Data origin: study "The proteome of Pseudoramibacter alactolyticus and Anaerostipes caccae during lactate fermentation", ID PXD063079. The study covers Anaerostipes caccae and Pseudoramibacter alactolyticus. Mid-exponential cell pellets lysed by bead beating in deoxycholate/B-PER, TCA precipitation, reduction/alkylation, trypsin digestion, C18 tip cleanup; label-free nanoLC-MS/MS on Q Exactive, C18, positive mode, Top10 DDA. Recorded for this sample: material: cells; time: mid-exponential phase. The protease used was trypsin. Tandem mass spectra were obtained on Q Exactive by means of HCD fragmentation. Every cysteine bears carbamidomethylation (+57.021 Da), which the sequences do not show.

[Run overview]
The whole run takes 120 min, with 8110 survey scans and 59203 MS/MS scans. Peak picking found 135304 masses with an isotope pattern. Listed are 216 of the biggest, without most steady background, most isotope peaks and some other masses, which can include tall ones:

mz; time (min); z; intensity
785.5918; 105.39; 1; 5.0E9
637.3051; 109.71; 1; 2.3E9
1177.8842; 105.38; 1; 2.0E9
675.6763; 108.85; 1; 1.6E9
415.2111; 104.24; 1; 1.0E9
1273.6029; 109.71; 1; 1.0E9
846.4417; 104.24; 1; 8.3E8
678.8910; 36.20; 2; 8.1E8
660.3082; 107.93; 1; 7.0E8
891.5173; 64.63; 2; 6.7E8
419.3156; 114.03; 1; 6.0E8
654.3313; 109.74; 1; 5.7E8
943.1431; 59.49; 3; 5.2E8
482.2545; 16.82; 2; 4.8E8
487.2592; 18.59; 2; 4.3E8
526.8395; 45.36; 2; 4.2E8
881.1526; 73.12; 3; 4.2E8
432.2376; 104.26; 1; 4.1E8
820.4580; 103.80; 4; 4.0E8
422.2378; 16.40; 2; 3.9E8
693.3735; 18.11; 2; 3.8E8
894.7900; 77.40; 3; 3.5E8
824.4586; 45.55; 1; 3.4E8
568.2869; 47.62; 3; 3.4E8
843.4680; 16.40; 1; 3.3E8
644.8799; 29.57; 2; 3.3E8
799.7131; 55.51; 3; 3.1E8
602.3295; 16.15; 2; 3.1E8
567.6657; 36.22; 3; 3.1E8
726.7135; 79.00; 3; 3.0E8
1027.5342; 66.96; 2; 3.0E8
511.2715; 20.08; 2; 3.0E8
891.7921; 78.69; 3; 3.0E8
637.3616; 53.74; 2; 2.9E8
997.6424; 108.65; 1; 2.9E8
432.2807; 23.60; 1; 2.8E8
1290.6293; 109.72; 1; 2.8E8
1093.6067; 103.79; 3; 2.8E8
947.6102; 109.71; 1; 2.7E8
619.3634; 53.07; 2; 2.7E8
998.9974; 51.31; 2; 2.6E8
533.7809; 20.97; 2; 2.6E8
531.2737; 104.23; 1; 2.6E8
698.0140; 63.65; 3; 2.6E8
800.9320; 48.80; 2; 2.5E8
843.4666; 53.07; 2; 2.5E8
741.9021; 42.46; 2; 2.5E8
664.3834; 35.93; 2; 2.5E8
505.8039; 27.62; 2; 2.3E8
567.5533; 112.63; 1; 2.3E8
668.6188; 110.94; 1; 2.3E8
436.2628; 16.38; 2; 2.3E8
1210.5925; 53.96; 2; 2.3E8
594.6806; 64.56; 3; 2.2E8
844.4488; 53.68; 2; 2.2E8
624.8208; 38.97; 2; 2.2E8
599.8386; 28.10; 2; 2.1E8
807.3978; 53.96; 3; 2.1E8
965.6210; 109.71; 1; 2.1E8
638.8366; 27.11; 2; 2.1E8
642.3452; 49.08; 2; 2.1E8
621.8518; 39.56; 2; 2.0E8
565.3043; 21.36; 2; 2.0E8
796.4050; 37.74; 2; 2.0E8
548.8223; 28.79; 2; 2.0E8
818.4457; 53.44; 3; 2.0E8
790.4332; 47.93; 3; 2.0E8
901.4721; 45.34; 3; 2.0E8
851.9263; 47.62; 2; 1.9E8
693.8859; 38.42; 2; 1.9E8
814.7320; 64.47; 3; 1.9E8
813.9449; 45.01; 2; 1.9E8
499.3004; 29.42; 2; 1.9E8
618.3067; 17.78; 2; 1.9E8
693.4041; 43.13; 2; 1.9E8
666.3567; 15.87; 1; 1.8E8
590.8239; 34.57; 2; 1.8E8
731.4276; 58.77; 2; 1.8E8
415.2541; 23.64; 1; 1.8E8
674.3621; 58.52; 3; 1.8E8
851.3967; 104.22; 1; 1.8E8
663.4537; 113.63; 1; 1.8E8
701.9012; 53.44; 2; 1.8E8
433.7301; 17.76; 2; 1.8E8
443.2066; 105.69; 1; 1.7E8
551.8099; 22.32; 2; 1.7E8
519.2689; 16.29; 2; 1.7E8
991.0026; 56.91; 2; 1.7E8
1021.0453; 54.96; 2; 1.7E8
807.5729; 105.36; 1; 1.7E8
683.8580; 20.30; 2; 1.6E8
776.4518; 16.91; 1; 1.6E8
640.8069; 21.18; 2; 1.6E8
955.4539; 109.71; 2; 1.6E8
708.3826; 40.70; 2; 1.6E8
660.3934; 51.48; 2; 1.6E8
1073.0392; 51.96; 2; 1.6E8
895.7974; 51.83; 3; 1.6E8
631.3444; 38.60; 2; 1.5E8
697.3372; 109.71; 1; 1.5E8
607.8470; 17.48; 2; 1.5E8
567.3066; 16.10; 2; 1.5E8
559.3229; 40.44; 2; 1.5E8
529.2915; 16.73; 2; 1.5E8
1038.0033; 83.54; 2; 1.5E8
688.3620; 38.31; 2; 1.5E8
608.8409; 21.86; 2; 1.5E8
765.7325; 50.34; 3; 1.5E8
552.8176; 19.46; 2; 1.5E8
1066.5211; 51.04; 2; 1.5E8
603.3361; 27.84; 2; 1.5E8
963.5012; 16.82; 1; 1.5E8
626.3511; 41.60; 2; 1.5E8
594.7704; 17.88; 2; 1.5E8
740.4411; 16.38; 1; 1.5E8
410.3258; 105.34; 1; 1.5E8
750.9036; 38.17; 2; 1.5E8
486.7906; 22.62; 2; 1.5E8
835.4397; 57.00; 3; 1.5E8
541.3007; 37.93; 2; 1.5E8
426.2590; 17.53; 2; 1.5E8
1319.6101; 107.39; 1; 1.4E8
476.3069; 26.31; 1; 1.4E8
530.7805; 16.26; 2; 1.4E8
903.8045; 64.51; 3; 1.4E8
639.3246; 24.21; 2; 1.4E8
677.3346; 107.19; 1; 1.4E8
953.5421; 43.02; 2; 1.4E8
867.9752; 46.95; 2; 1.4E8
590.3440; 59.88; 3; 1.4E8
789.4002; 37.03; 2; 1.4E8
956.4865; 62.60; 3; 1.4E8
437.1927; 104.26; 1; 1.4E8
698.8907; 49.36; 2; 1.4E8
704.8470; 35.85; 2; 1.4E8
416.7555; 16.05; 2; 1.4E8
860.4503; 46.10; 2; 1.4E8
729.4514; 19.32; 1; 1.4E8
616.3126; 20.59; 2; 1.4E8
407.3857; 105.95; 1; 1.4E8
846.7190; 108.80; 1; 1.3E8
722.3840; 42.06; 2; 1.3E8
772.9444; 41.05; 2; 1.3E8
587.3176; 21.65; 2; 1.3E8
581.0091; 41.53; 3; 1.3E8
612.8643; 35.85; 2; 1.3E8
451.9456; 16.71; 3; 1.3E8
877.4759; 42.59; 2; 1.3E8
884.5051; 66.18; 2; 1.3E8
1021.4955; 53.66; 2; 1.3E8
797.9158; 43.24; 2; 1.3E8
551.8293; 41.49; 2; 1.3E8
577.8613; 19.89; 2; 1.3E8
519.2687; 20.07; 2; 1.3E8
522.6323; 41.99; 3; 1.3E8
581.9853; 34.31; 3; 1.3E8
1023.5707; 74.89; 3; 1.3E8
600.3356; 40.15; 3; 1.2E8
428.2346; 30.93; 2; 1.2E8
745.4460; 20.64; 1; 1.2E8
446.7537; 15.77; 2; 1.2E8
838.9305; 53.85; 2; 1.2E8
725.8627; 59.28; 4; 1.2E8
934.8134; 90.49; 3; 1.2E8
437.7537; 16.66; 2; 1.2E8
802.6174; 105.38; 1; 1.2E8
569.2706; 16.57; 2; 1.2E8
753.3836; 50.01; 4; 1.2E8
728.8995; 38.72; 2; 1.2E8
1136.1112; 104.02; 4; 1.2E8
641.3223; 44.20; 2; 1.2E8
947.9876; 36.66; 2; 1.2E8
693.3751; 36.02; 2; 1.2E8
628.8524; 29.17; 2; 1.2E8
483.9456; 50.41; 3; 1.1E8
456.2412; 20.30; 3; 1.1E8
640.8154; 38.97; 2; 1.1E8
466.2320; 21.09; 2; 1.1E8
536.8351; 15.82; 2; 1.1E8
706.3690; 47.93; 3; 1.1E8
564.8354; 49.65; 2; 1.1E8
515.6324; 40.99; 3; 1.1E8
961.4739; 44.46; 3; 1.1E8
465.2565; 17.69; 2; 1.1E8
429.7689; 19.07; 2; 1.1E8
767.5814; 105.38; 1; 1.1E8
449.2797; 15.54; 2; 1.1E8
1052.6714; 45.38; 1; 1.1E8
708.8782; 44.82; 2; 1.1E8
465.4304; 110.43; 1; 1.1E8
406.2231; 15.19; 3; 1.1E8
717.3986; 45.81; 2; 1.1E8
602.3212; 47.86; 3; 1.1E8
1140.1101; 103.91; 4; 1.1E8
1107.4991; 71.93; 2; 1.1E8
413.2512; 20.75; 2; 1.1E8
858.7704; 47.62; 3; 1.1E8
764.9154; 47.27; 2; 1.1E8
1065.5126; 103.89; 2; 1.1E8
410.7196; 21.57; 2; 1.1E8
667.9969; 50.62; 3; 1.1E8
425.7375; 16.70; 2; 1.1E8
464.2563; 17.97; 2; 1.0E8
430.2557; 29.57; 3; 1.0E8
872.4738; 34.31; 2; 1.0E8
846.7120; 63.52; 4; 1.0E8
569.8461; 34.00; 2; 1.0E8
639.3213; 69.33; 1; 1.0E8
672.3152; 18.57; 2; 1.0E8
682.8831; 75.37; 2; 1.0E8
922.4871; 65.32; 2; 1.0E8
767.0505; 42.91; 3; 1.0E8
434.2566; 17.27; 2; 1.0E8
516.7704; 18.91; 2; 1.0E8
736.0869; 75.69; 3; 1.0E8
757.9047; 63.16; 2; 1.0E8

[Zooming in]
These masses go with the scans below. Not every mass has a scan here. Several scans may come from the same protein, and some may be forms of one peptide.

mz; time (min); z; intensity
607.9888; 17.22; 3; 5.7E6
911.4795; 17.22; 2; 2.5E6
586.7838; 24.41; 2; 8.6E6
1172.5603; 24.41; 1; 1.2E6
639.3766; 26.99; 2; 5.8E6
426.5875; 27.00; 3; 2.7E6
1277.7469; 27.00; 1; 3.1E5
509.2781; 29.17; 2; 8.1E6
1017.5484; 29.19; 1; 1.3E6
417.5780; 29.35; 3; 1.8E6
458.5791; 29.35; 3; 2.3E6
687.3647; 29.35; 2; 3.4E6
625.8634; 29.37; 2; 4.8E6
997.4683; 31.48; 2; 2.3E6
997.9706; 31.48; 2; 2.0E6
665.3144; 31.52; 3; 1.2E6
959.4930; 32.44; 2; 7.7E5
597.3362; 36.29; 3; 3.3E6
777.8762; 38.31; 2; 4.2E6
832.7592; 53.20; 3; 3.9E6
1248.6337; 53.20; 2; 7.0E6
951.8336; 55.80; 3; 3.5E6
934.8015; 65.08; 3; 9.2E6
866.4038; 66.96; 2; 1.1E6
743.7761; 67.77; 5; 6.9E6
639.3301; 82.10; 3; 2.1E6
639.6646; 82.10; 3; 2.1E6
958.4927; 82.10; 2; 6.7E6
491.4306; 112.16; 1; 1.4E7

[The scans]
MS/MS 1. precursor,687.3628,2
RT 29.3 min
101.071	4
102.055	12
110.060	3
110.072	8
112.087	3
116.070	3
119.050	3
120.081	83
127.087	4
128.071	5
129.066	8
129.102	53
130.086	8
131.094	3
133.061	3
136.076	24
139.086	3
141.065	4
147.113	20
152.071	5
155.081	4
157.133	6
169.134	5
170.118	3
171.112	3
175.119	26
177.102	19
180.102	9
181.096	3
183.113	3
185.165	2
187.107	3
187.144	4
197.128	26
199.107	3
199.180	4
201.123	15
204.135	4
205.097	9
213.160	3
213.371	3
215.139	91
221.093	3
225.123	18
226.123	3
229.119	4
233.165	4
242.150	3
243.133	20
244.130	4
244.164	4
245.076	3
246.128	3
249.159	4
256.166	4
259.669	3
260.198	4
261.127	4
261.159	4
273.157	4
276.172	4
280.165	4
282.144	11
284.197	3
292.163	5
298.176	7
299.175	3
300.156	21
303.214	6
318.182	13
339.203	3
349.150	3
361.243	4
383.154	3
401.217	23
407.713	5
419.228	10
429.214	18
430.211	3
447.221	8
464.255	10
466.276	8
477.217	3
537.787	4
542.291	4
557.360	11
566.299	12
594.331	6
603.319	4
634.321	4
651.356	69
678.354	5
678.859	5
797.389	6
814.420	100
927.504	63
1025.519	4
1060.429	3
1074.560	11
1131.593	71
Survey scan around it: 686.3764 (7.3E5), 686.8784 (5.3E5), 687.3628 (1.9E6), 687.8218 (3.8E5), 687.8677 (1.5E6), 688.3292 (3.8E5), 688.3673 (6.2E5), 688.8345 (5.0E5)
Peptide candidates: {"EIGFLYGQYKR": "99%"}
Peak identities: 814.420 (y6) | 215.139 (a2) | 120.081 (immonium F) | 1131.593 (y9) | 651.356 (y5) | 927.504 (y7) | 175.119 (y1) | 136.076 (immonium Y) | 300.156 (b3) | 243.133 (b2) | 177.102 (int GF-CO) | 429.214 (b4-H2O) | 225.123 (b2-H2O) | 318.182 (int IGF) | 102.055 (a1) | 566.299 (y9++) | 282.144 (b3-H2O) | 419.228 (a4) | 464.255 (y7++) | 205.097 (int GF) | 447.221 (b4) | 466.276 (y3) | 594.331 (y4) | 303.214 (y2) | 797.389 (y6-NH3) | 678.859 (precursor-H2O++ 13C) | 678.354 (precursor-H2O++) | 292.163 (int YK) | 407.713 (y6++) | 537.787 (y8++) | 261.159 (int FL) | 542.291 (b5-H2O) | 233.165 (int FL-CO) | 101.071 (immonium Q) | 349.150 (int YGQ) | 112.087 (immonium R-NH3) | 221.093 (int YG) | 171.112 (int IG)

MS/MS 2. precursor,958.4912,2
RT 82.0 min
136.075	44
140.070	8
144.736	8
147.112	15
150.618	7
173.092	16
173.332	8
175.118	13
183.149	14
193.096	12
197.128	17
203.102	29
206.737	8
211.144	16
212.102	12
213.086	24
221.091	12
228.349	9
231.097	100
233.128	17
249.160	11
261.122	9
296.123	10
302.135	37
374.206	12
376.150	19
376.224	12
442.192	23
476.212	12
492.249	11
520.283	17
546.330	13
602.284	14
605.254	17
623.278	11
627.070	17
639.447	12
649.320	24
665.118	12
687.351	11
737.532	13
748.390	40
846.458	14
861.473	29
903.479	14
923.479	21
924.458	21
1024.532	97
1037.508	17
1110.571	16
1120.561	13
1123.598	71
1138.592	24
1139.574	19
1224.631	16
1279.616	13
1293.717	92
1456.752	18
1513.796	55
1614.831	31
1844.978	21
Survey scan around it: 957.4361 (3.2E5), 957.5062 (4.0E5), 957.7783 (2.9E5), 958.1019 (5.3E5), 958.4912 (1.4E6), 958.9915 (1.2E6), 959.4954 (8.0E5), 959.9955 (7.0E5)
Peptide candidates: {"TEATGYGLVYIVEEMLK": "99%"}
Peak identities: 231.097 (b2) | 1024.532 (y8) | 1293.717 (y11) | 1123.598 (y9) | 1513.796 (y13) | 136.075 (immonium Y) | 748.390 (y6) | 302.135 (b3) | 1614.831 (y14) | 203.102 (a2) | 861.473 (y7) | 213.086 (b2-H2O) | 649.320 (y5) | 442.192 (b5-H2O) | 1456.752 (y12) | 520.283 (y4) | 605.254 (b6-H2O) | 1037.508 (b10-H2O) | 173.092 (int AT) | 147.112 (y1) | 193.096 (int GY-CO) | 374.206 (y3-NH3) | 376.224 (int LVY) | 221.091 (int GY) | 623.278 (b6)

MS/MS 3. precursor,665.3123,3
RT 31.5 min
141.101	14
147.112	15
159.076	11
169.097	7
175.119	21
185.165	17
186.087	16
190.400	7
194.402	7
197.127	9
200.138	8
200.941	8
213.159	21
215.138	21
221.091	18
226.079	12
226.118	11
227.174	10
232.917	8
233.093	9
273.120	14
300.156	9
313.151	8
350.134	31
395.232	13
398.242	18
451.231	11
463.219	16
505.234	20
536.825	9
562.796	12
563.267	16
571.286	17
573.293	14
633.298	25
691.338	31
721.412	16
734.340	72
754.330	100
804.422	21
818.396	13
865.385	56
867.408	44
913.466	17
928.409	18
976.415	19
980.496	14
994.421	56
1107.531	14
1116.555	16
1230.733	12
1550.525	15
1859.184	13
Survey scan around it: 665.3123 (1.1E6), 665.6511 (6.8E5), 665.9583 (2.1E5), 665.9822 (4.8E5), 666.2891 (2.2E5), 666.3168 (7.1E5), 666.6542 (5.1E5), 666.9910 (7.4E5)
Peptide candidates: {"ASNAGGVATSALEMTQNSER": "90%"}
Peak identities: 734.340 (y6) | 994.421 (y8) | 865.385 (y7) | 633.298 (y5) | 175.119 (y1) | 505.234 (y4) | 976.415 (y8-H2O) | 186.087 (int AGG) | 273.120 (b3) | 1107.531 (y9) | 159.076 (b2)

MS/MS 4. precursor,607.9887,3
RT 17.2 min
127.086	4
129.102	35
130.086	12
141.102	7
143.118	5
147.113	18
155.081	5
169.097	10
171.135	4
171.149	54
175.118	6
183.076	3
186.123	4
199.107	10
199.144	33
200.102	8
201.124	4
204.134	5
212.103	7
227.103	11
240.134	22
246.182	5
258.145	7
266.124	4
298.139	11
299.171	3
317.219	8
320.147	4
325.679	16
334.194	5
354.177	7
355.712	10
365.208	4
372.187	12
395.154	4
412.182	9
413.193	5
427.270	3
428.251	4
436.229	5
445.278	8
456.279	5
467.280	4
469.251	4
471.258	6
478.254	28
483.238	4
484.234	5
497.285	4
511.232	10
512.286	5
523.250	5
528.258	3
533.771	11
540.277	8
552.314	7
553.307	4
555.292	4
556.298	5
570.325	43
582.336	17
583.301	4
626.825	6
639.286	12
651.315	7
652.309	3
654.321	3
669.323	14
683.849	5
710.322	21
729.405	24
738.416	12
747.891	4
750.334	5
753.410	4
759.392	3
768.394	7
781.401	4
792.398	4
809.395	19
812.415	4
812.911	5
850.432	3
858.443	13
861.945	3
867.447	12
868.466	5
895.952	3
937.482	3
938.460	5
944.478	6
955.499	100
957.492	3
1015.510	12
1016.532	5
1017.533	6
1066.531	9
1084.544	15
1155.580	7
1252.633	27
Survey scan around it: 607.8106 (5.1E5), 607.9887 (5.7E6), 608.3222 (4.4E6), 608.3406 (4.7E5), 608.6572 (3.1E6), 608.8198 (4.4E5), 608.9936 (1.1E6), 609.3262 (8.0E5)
Peptide candidates: {"VVEKNPAEPEFHQAVK": "99%"}
Peak identities: 955.499 (y8) | 171.149 (a2) | 570.325 (b5) | 129.102 (y1-H2O) | 199.144 (b2) | 478.254 (y8++) | 1252.633 (y11) | 729.405 (y6) | 240.134 (int EK-H2O) | 710.322 (int PEFHQA) | 147.113 (y1) | 582.336 (y5) | 325.679 (b6-NH3++) | 1084.544 (y9) | 858.443 (y7) | 639.286 (int PEFHQ) | 130.086 (y1-NH3) | 372.187 (int EKN) | 738.416 (b7) | 298.139 (int PAE) | 227.103 (int EP) | 533.771 (y9-H2O++) | 199.107 (int EP-CO) | 169.097 (int PA) | 511.232 (int PEFH) | 412.182 (int NPAE) | 1066.531 (y9-H2O) | 445.278 (y4) | 317.219 (y3) | 200.102 (int QA) | 258.145 (int EK) | 1155.580 (y10) | 552.314 (b5-H2O) | 354.177 (int EKN-H2O) | 141.102 (int PA-CO) | 212.103 (int NP) | 626.825 (y11++) | 471.258 (int VEKN) | 484.234 (int FHQA) | 413.193 (int FHQ) | 436.229 (int HQAV) | 246.182 (y2) | 456.279 (b4) | 812.911 (y14++ 13C) | 334.194 (b6++) | 266.124 (int HQ) | 747.891 (y13++) | 469.251 (y8-H2O++) | 812.415 (y14++) | 428.251 (y4-NH3) | 365.208 (y6++) | 299.171 (int QAV) | 937.482 (y8-H2O) | 850.432 (b8-NH3) | 861.945 (y15++) | 427.270 (y4-H2O)

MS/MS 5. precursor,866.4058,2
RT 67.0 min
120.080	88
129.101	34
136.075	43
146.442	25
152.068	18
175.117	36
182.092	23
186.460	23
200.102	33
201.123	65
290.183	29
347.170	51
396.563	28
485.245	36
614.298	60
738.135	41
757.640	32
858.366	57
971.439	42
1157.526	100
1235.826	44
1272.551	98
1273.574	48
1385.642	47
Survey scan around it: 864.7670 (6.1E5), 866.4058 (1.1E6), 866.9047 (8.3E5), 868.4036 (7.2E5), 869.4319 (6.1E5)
Peptide candidates: {"QAFLDWLEDYEFR": "99%"}
Peak identities: 1157.526 (y8) | 1272.551 (y9) | 120.080 (immonium F) | 614.298 (y4) | 858.366 (y6) | 347.170 (b3) | 1385.642 (y10) | 136.075 (immonium Y) | 971.439 (y7) | 175.117 (y1) | 200.102 (b2) | 182.092 (b2-H2O)

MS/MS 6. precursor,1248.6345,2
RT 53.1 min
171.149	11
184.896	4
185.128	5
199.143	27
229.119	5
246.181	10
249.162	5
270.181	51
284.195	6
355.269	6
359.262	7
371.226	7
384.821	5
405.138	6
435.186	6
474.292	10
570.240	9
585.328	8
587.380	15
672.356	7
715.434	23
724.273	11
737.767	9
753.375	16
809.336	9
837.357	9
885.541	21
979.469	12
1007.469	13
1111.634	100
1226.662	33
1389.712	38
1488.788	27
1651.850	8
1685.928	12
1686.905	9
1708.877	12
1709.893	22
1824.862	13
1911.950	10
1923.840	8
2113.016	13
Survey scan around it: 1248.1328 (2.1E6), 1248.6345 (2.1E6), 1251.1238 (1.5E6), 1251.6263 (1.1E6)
Peptide candidates: {"VVALSDSN[Deamidated]GYVYDPEGIQLDIVK isolated at M+1": "90%"}
Peak identities: 1111.634 (y10) | 270.181 (b3) | 1389.712 (y12) | 1226.662 (y11) | 1488.788 (y13) | 199.143 (b2) | 715.434 (y6) | 1709.893 (y15 13C) | 885.541 (y8) | 587.380 (y5) | 2113.016 (y19) | 1007.469 (b10) | 1708.877 (y15) | 979.469 (a10) | 171.149 (a2) | 474.292 (y4) | 246.181 (y2) | 1651.850 (y14) | 585.328 (b6) | 359.262 (y3) | 672.356 (b7) | 371.226 (int VALS) | 284.195 (int VAL) | 435.186 (int N[Deamidated]GYV) | 185.128 (int AL) | 229.119 (int LD)

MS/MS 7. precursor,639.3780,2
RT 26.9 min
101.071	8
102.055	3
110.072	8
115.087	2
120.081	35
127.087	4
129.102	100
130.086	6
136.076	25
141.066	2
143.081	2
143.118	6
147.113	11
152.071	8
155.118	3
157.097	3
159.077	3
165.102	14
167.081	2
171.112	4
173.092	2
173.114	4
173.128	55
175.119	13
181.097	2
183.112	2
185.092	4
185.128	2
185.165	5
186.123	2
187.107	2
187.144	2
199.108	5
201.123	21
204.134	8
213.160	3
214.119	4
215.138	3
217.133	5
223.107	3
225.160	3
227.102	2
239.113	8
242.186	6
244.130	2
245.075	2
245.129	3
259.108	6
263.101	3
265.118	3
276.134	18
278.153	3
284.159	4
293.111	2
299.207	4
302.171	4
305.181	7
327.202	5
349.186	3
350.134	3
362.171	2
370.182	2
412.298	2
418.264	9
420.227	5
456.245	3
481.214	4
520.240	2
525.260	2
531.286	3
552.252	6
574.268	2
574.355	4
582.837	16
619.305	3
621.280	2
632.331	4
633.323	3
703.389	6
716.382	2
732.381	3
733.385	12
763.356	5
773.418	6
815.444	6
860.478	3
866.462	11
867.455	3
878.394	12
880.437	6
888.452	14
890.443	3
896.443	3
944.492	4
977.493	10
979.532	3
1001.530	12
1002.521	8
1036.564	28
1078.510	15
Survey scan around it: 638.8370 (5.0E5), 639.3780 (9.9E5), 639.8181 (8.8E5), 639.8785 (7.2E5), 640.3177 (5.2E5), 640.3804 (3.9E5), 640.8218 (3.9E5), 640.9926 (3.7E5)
Peptide candidates: {"IKGLYEGVLTGK": "99%"}
Peak identities: 129.102 (y1-H2O) | 1036.564 (y10) | 136.076 (immonium Y) | 582.837 (y11++) | 147.113 (y1) | 866.462 (y8) | 418.264 (y4) | 204.134 (y2) | 305.181 (y3) | 242.186 (b2) | 703.389 (y7) | 130.086 (y1-NH3) | 299.207 (b3) | 574.355 (y6) | 860.478 (b8) | 350.134 (int YEG) | 102.055 (immonium E) | 225.160 (b2-NH3) | 186.123 (y2-H2O) | 187.107 (y2-NH3)

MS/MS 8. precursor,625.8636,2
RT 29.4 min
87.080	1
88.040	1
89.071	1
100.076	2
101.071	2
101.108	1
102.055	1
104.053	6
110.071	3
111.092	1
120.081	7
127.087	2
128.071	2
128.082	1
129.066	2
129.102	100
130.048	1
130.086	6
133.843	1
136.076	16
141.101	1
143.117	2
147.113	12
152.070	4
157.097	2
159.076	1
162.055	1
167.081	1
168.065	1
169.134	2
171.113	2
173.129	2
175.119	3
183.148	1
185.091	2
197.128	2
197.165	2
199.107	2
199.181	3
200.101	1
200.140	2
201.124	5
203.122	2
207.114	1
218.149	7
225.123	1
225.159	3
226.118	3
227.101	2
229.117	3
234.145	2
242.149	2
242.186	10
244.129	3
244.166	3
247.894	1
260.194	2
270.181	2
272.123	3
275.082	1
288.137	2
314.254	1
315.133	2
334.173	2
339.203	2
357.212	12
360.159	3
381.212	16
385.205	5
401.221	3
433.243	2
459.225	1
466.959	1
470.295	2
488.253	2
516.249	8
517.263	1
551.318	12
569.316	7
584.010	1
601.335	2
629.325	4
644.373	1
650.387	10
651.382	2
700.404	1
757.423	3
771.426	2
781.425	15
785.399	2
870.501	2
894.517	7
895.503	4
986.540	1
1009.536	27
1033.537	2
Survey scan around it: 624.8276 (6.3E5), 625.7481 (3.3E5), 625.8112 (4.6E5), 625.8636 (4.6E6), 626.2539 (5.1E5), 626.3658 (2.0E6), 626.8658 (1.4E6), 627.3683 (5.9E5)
Peptide candidates: {"LKDIMVGIYAK": "99%"}
Peak identities: 129.102 (y1-H2O) | 1009.536 (y9) | 381.212 (y3) | 136.076 (immonium Y) | 781.425 (y7) | 551.318 (y5) | 357.212 (b3) | 147.113 (y1) | 242.186 (b2) | 650.387 (y6) | 894.517 (y8) | 569.316 (y10++) | 218.149 (y2) | 130.086 (y1-NH3) | 104.053 (immonium M) | 201.124 (y2-NH3) | 229.117 (int DI) | 360.159 (int DIM) | 225.159 (b2-NH3) | 757.423 (b7) | 401.221 (int IMVG) | 244.129 (int KD) | 339.203 (b3-H2O) | 334.173 (int GIY) | 488.253 (int KDIM) | 200.140 (y2-H2O) | 157.097 (int VG) | 870.501 (b8) | 601.335 (b5) | 270.181 (int VGI) | 171.113 (int GI) | 433.243 (int VGIY) | 288.137 (int MVG) | 143.117 (int GI-CO) | 470.295 (b4) | 88.040 (immonium D) | 700.404 (b6) | 101.108 (immonium K) | 459.225 (int DIMV)

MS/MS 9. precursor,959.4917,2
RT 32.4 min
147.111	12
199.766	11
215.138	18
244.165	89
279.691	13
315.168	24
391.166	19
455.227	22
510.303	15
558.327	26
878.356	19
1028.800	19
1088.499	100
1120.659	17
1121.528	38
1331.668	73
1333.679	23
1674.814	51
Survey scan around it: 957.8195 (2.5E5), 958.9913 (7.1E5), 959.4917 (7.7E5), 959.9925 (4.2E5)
Peptide candidates: {"NSLTGLPIGGGKGGSDFDPK isolated at M+1": "90%"}
Peak identities: 244.165 (y2) | 1331.668 (y14) | 1121.528 (y12) | 315.168 (b3) | 455.227 (b5-H2O) | 215.138 (int LT) | 510.303 (int PIGGGK) | 147.111 (y1)

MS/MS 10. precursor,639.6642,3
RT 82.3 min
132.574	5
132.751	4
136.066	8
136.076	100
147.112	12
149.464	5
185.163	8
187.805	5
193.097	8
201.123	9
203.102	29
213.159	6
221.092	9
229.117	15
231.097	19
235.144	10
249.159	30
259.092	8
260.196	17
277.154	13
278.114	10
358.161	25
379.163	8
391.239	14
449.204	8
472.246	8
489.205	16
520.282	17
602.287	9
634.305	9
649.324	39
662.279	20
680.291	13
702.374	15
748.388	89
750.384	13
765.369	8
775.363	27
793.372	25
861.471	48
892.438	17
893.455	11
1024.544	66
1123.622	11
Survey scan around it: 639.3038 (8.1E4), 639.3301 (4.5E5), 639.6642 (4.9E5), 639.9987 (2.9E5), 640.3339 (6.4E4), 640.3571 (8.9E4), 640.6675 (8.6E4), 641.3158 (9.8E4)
Peptide candidates: {"TEATGYGLVYIVEEMLK isolated at M+1": "99%"}
Peak identities: 136.076 (immonium Y) | 748.388 (y6) | 1024.544 (y8) | 861.471 (y7) | 649.324 (y5) | 249.159 (int YI-CO) | 203.102 (a2) | 775.363 (b8-H2O) | 793.372 (b8) | 358.161 (int VEE) | 662.279 (b7-H2O) | 231.097 (b2) | 520.282 (y4) | 260.196 (y2) | 892.438 (b9) | 229.117 (int VE) | 391.239 (y3) | 680.291 (b7) | 277.154 (int YI) | 147.112 (y1) | 1123.622 (y9) | 278.114 (int GYG) | 201.123 (int VE-CO) | 221.092 (int GY) | 193.097 (int GY-CO) | 379.163 (int TGYG) | 259.092 (int EE) | 185.163 (int LV-CO) | 213.159 (int LV)

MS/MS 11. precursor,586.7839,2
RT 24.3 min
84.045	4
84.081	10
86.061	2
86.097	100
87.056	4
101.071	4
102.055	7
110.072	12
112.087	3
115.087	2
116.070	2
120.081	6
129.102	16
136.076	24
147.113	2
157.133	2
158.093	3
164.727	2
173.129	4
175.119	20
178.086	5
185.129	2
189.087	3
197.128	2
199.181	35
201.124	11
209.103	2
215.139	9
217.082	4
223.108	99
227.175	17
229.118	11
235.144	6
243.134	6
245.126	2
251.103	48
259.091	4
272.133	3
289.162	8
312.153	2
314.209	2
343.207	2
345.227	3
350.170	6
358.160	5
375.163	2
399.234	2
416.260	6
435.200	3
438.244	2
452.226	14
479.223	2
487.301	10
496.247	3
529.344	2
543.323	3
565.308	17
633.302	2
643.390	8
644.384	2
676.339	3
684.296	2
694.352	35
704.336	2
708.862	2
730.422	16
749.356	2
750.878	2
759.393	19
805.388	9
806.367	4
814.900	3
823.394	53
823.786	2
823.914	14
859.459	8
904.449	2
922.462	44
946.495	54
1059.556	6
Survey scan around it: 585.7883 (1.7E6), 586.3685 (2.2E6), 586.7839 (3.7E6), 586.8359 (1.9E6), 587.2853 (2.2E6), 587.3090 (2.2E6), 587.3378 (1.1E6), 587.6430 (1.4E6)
Peptide candidates: {"SYVEEIYNR": "99%"}
Peak identities: 86.097 (immonium L/I) | 223.108 (a2) | 823.394 (y6) | 251.103 (b2) | 922.462 (y7) | 694.352 (y5) | 136.076 (immonium Y) | 175.119 (y1) | 565.308 (y4) | 452.226 (y3) | 229.118 (int VE) | 201.124 (int VE-CO) | 805.388 (y6-H2O) | 215.139 (int EI-CO) | 289.162 (y2) | 102.055 (immonium E) | 350.170 (b3) | 243.134 (int EI) | 358.160 (int VEE) | 87.056 (immonium N) | 259.091 (int EE) | 84.045 (immonium E-H2O) | 806.367 (y6-NH3) | 272.133 (y2-NH3) | 676.339 (y5-H2O) | 158.093 (y1-NH3) | 435.200 (y3-NH3) | 112.087 (immonium R-NH3) | 904.449 (y7-H2O)

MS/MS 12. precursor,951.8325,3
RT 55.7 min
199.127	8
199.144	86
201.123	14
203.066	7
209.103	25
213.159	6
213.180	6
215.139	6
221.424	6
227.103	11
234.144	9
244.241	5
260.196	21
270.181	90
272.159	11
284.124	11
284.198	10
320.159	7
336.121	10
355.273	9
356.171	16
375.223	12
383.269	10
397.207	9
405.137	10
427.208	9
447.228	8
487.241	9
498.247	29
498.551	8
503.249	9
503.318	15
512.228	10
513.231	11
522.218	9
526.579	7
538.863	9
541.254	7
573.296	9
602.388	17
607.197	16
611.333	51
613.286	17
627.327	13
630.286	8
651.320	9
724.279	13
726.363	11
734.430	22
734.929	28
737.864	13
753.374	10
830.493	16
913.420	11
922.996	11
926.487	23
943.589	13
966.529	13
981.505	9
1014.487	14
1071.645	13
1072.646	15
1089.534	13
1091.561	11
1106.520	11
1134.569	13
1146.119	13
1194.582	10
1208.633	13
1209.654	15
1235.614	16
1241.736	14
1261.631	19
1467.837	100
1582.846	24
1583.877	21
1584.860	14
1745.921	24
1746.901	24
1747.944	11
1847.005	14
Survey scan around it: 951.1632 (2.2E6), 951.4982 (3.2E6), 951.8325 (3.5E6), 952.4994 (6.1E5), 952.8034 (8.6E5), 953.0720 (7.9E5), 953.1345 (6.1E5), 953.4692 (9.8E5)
Peptide candidates: {"VVALSDSN[Deamidated]GYVYDPEGIQLDIVKDIK isolated at M+2": "50%", "VVALSDSNGYVYDPEGIQLDIVKDIK isolated at M+3": "40%"}
The 1 Da shift has two readings: isotope or deamidation.
Peak identities, taking the likeliest candidate: 1467.837 (y13) | 270.181 (b3) | 199.144 (b2) | 734.929 (y13++ 13C) | 1582.846 (y14) | 1745.921 (y15) | 734.430 (y13++) | 260.196 (y2) | 602.388 (y5) | 830.493 (y7) | 503.318 (y4) | 1072.646 (y9 13C) | 1241.736 (y11) | 1071.645 (y9) | 943.589 (y8) | 375.223 (y3) | 1106.520 (b11) | 922.996 (y16++) | 272.159 (int ALS) | 284.124 (int PEG) | 383.269 (b4) | 336.121 (int N[Deamidated]GY) | 284.198 (int VAL) | 397.207 (int PEGI) | 355.273 (a4) | 320.159 (int GYV)

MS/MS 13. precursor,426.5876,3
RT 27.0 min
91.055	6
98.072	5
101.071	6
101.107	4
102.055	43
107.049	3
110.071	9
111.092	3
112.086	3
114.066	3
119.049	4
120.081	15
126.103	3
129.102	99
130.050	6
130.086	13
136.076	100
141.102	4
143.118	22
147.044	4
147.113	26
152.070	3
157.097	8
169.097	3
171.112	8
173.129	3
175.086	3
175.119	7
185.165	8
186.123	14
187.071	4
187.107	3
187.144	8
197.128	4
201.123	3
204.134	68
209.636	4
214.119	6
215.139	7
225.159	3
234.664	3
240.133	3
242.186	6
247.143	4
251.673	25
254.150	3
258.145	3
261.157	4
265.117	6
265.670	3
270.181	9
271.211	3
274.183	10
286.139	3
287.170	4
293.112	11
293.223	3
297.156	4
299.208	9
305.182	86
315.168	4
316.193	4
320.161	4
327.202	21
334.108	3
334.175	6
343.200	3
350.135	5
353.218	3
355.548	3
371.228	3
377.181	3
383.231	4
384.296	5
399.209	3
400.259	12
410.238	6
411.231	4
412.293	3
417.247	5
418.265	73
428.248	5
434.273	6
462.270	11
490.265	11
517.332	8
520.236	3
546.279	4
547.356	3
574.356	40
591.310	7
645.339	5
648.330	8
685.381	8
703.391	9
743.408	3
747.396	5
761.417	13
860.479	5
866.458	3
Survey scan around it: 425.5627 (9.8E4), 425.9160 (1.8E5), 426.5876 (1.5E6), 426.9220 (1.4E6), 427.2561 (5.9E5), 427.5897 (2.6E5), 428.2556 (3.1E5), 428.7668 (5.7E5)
Same neutral mass as scan 7, in a different charge state and at about the same time. Recurring here: that scan's b8, y1, y2, y3, y4, y6, y7 and y8.
Peptide candidates: {"IKGLYEGVLTGK": "99%"}
Peak identities: 136.076 (immonium Y) | 129.102 (y1-H2O) | 305.182 (y3) | 418.265 (y4) | 204.134 (y2) | 102.055 (immonium E) | 574.356 (y6) | 147.113 (y1) | 143.118 (int GL-CO) | 186.123 (y2-H2O) | 761.417 (b7) | 130.086 (y1-NH3) | 400.259 (y4-H2O) | 462.270 (int KGLY) | 293.112 (int YE) | 270.181 (int GVL) | 299.208 (b3) | 703.391 (y7) | 157.097 (int GV) | 171.112 (int GL) | 517.332 (y5) | 685.381 (y7-H2O) | 187.144 (int LT-CO) | 215.139 (int LT) | 334.175 (int GLY) | 265.117 (int YE-CO) | 242.186 (b2) | 350.135 (int YEG) | 384.296 (a4) | 860.479 (b8) | 197.128 (int LT-H2O) | 187.071 (int EG) | 141.102 (b3-H2O++) | 287.170 (y3-H2O) | 101.107 (immonium K) | 209.636 (y4++) | 225.159 (b2-NH3) | 866.458 (y8) | 412.293 (b4) | 371.228 (int GVLT) | 201.123 (y4-NH3++) | 271.211 (a3) | 187.107 (y2-NH3) | 286.139 (int EGV) | 743.408 (b7-H2O) | 343.200 (y7-H2O++)

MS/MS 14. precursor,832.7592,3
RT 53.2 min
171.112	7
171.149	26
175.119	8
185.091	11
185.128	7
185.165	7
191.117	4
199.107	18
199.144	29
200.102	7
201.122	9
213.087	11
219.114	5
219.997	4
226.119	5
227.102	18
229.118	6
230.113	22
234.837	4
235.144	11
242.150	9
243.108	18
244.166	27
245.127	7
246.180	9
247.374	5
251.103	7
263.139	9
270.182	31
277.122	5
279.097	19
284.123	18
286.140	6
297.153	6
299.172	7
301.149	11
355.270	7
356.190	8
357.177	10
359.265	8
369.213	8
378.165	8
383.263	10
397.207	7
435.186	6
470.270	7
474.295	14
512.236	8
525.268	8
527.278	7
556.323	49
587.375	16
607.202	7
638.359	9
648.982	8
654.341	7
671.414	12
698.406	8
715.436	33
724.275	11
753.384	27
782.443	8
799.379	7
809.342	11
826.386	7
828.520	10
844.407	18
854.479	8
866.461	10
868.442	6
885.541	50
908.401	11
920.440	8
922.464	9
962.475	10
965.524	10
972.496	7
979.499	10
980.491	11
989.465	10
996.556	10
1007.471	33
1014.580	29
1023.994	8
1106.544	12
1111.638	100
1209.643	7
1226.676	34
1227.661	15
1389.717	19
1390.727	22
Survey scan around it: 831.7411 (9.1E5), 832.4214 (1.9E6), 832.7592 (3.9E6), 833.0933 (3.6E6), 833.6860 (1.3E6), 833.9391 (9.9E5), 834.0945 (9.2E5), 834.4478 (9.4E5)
Peptide candidates: {"VVALSDSN[Deamidated]GYVYDPEGIQLDIVK isolated at M+1": "90%"}
Peak identities: 1111.638 (y10) | 885.541 (y8) | 556.323 (y10++) | 1226.676 (y11) | 715.436 (y6) | 1007.471 (b10) | 270.182 (b3) | 1014.580 (y9) | 199.144 (b2) | 171.149 (a2) | 1390.727 (y12 13C) | 1389.717 (y12) | 279.097 (int YD) | 227.102 (int PE) | 199.107 (int PE-CO) | 844.407 (b9) | 284.123 (int PEG) | 587.375 (y5) | 474.295 (y4) | 1106.544 (b11) | 185.091 (int DP-CO) | 213.087 (int DP) | 235.144 (int YV-CO) | 989.465 (b10-H2O) | 383.263 (b4) | 828.520 (y7) | 357.177 (int QLD) | 263.139 (int YV) | 246.180 (y2) | 242.150 (int IQ) | 201.122 (int LS) | 359.265 (y3) | 378.165 (int VYD) | 698.406 (y6-NH3) | 525.268 (int PEGIQ) | 826.386 (b9-H2O) | 185.128 (int AL) | 1209.643 (y11-NH3) | 299.172 (int GIQ) | 397.207 (int PEGI) | 251.103 (int YD-CO) | 171.112 (int VA) | 355.270 (a4) | 654.341 (b7-H2O) | 229.118 (int LD) | 435.186 (int N[Deamidated]GYV)

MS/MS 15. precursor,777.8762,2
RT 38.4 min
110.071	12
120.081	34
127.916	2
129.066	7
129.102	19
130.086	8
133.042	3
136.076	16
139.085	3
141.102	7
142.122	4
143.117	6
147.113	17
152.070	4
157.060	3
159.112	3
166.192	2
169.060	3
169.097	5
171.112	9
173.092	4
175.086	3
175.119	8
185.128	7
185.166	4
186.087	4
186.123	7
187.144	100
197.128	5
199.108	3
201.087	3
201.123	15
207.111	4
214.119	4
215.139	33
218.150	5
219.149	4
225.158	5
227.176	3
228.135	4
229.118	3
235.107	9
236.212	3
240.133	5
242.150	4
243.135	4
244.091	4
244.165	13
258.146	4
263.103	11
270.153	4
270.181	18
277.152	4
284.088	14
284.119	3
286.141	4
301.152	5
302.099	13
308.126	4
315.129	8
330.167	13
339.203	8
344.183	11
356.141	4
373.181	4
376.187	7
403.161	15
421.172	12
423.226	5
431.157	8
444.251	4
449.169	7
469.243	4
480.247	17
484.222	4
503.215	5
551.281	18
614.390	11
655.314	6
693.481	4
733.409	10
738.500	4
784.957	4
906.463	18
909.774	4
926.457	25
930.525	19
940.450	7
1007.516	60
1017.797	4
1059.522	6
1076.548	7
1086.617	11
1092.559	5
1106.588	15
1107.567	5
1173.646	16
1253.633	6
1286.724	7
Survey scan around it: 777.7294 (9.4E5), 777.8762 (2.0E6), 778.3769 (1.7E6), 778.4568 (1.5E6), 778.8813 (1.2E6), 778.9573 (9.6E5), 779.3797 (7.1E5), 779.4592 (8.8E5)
Peptide candidates: {"EGDFVTGANIAGFEK": "99%"}
Peak identities: 1007.516 (y10) | 120.081 (immonium F) | 129.102 (y1-H2O) | 906.463 (y9) | 551.281 (y5) | 147.113 (y1) | 480.247 (y4) | 1106.588 (y11) | 284.088 (b3-H2O) | 302.099 (b3) | 421.172 (a4) | 431.157 (b4-H2O) | 130.086 (y1-NH3) | 449.169 (b4) | 1253.633 (y12) | 423.226 (y3) | 258.146 (y2-H2O) | 242.150 (int IAG) | 169.060 (b2-H2O)

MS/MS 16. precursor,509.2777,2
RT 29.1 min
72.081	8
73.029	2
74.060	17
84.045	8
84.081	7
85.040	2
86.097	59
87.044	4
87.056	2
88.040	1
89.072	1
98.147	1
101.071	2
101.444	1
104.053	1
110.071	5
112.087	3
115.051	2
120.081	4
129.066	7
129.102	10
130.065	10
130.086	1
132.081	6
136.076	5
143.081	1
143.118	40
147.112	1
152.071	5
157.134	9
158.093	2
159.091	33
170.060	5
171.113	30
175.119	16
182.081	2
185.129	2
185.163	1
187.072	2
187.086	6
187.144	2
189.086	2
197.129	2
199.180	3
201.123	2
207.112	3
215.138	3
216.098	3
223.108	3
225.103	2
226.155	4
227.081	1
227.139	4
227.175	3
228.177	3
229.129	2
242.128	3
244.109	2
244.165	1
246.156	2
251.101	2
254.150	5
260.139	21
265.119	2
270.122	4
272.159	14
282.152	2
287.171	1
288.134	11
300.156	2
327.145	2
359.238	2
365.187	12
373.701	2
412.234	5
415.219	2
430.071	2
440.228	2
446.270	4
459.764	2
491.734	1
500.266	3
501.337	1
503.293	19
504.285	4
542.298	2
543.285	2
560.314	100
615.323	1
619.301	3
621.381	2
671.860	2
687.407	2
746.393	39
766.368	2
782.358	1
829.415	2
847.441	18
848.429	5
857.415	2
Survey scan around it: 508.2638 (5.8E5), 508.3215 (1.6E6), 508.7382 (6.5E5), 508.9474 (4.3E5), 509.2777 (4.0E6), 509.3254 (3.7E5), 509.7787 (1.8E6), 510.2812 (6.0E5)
Peptide candidates: {"GLTWGGSLAR": "99%"}
Peak identities: 560.314 (y6) | 86.097 (immonium L/I) | 143.118 (a2) | 746.393 (y7) | 159.091 (immonium W) | 171.113 (b2) | 260.139 (int TW-CO) | 503.293 (y5) | 847.441 (y8) | 74.060 (immonium T) | 175.119 (y1) | 272.159 (b3) | 365.187 (y7-NH3++) | 288.134 (int TW) | 157.134 (int LA-CO) | 254.150 (b3-H2O) | 270.122 (int TW-H2O) | 446.270 (y4) | 215.138 (int LT) | 112.087 (immonium R-NH3) | 201.123 (int SL) | 359.238 (y3) | 158.093 (y1-NH3) | 543.285 (y6-NH3) | 373.701 (y7++) | 244.109 (int WG) | 246.156 (y2) | 229.129 (y2-NH3) | 185.129 (int LA) | 415.219 (y8-H2O++) | 187.144 (int LT-CO) | 542.298 (y6-H2O) | 115.051 (int GG) | 197.129 (int LT-H2O) | 440.228 (b4-H2O) | 87.056 (int GG-CO) | 244.165 (a3)

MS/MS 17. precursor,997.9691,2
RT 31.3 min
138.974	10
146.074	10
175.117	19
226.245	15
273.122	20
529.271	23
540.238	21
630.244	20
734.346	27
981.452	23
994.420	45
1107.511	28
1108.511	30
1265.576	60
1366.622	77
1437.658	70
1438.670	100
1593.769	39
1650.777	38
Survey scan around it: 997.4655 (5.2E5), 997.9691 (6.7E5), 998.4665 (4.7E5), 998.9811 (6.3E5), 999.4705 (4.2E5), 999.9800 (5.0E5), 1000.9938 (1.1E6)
Peptide candidates: {"ASNAGGVATSALEMTQNSER isolated at M+1": "99%"}
Peak identities: 1438.670 (y13 13C) | 1366.622 (y12) | 1437.658 (y13) | 1265.576 (y11) | 994.420 (y8) | 1593.769 (y15) | 1650.777 (y16) | 1108.511 (y9 13C) | 1107.511 (y9) | 734.346 (y6) | 540.238 (b7-NH3) | 273.122 (b3) | 175.117 (y1)

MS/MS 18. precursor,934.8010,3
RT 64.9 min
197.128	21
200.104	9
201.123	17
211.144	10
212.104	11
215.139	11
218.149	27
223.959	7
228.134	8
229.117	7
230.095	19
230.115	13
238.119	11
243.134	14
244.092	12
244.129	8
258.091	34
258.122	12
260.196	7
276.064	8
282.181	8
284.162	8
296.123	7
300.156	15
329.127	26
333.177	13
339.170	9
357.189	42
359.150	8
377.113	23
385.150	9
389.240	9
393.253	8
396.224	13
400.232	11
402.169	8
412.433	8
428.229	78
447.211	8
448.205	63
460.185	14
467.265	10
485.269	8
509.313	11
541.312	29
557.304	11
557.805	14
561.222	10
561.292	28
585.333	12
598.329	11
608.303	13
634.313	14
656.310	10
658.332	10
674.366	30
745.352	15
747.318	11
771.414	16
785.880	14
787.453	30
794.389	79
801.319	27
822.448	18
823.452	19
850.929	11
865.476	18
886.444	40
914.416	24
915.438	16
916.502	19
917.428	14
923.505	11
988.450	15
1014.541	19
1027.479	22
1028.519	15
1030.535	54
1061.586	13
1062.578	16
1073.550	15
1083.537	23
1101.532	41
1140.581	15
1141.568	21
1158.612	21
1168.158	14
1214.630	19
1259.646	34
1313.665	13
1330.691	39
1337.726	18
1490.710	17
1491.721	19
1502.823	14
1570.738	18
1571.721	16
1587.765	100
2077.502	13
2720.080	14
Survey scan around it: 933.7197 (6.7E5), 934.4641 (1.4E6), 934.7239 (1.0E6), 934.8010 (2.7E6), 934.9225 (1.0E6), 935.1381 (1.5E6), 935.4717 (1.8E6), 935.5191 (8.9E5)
Peptide candidates: {"GIWAITCDLALPCATQNELLIDDAK isolated at M+1": "99%"}
Peak identities: 1587.765 (y14) | 794.389 (y14++) | 428.229 (b4) | 448.205 (y4) | 1030.535 (y9) | 357.189 (b3) | 1101.532 (b10) | 886.444 (y16++) | 1330.691 (y12) | 1259.646 (y11) | 258.091 (int PC) | 787.453 (y7) | 674.366 (y6) | 541.312 (b5) | 561.292 (y5) | 218.149 (y2) | 329.127 (int PCA) | 1083.537 (b10-H2O) | 377.113 (int TCD) | 1141.568 (y10-NH3) | 197.128 (int IT-H2O) | 1158.612 (y10) | 230.095 (int PC-CO) | 1214.630 (b11) | 916.502 (y8) | 1491.721 (y13 13C) | 1570.738 (y14-NH3) | 1490.710 (y13) | 201.123 (y2-NH3) | 1140.581 (y10-H2O) | 1073.550 (a10) | 300.156 (int DLA) | 917.428 (b8) | 785.880 (y14-NH3++) | 243.134 (int EL) | 460.185 (int CDLA) | 230.115 (int TQ) | 1313.665 (y12-NH3) | 333.177 (y3) | 244.092 (int NE) | 258.122 (int WA) | 400.232 (a4) | 215.139 (int IT) | 850.929 (y15++) | 212.104 (int TQ-H2O) | 211.144 (int LP) | 276.064 (int CD) | 282.181 (int ALP) | 229.117 (int DL)

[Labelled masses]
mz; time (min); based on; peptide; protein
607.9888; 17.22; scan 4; VVEKNPAEPEFHQAVK; Glutamate dehydrogenase (E6MFM4)
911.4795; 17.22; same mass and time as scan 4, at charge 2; VVEKNPAEPEFHQAVK; Glutamate dehydrogenase (E6MFM4)
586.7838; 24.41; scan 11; SYVEEIYNR; Glutamate dehydrogenase (E6MFM4)
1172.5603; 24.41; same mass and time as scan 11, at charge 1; SYVEEIYNR; Glutamate dehydrogenase (E6MFM4)
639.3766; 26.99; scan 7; IKGLYEGVLTGK; Glutamate dehydrogenase (E6MFM4)
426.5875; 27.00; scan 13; IKGLYEGVLTGK; Glutamate dehydrogenase (E6MFM4)
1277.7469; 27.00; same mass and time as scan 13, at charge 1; IKGLYEGVLTGK; Glutamate dehydrogenase (E6MFM4)
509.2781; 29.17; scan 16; GLTWGGSLAR; Glutamate dehydrogenase (E6MFM4)
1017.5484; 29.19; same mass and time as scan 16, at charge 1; GLTWGGSLAR; Glutamate dehydrogenase (E6MFM4)
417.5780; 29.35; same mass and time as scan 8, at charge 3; LKDIMVGIYAK; Glutamate dehydrogenase (E6MFM4)
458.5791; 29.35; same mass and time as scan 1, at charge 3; EIGFLYGQYKR; Glutamate dehydrogenase (E6MFM4)
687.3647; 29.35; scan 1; EIGFLYGQYKR; Glutamate dehydrogenase (E6MFM4)
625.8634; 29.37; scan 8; LKDIMVGIYAK; Glutamate dehydrogenase (E6MFM4)
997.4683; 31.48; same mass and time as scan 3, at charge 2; ASNAGGVATSALEMTQNSER; Glutamate dehydrogenase (E6MFM4)
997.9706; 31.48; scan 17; ASNAGGVATSALEMTQNSER isolated at M+1; Glutamate dehydrogenase (E6MFM4)
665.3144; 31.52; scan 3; ASNAGGVATSALEMTQNSER; Glutamate dehydrogenase (E6MFM4)
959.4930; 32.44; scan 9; NSLTGLPIGGGKGGSDFDPK isolated at M+1; Glutamate dehydrogenase (E6MFM4)
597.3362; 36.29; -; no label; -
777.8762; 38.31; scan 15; EGDFVTGANIAGFEK; Glutamate dehydrogenase (E6MFM4)
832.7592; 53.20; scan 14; VVALSDSN[Deamidated]GYVYDPEGIQLDIVK isolated at M+1; Glutamate dehydrogenase (E6MFM4)
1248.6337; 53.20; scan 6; VVALSDSN[Deamidated]GYVYDPEGIQLDIVK isolated at M+1; Glutamate dehydrogenase (E6MFM4)
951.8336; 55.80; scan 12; VVALSDSN[Deamidated]GYVYDPEGIQLDIVKDIK isolated at M+2 (uncertain); Glutamate dehydrogenase (E6MFM4)
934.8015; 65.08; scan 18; GIWAITCDLALPCATQNELLIDDAK isolated at M+1; Glutamate dehydrogenase (E6MFM4)
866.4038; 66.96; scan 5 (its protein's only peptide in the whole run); QAFLDWLEDYEFR; tmk (rests on one peptide)
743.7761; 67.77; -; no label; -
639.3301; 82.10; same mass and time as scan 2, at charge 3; TEATGYGLVYIVEEMLK; Glutamate dehydrogenase (E6MFM4)
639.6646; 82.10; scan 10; TEATGYGLVYIVEEMLK isolated at M+1; Glutamate dehydrogenase (E6MFM4)
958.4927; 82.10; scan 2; TEATGYGLVYIVEEMLK; Glutamate dehydrogenase (E6MFM4)
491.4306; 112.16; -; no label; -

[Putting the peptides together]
- Scans 1, 2, 3, 4, 6, 7, 8, 9, 10, 11, 12, 13, 14, 15, 16, 17 and 18: 13 peptides of Glutamate dehydrogenase (HMP0721_0785, E6MFM4). These scans cover residues 2-26, 115-134, 173-222, 256-281, 305-329, 367-386, 398-408 and 419-433 of its 444 residues.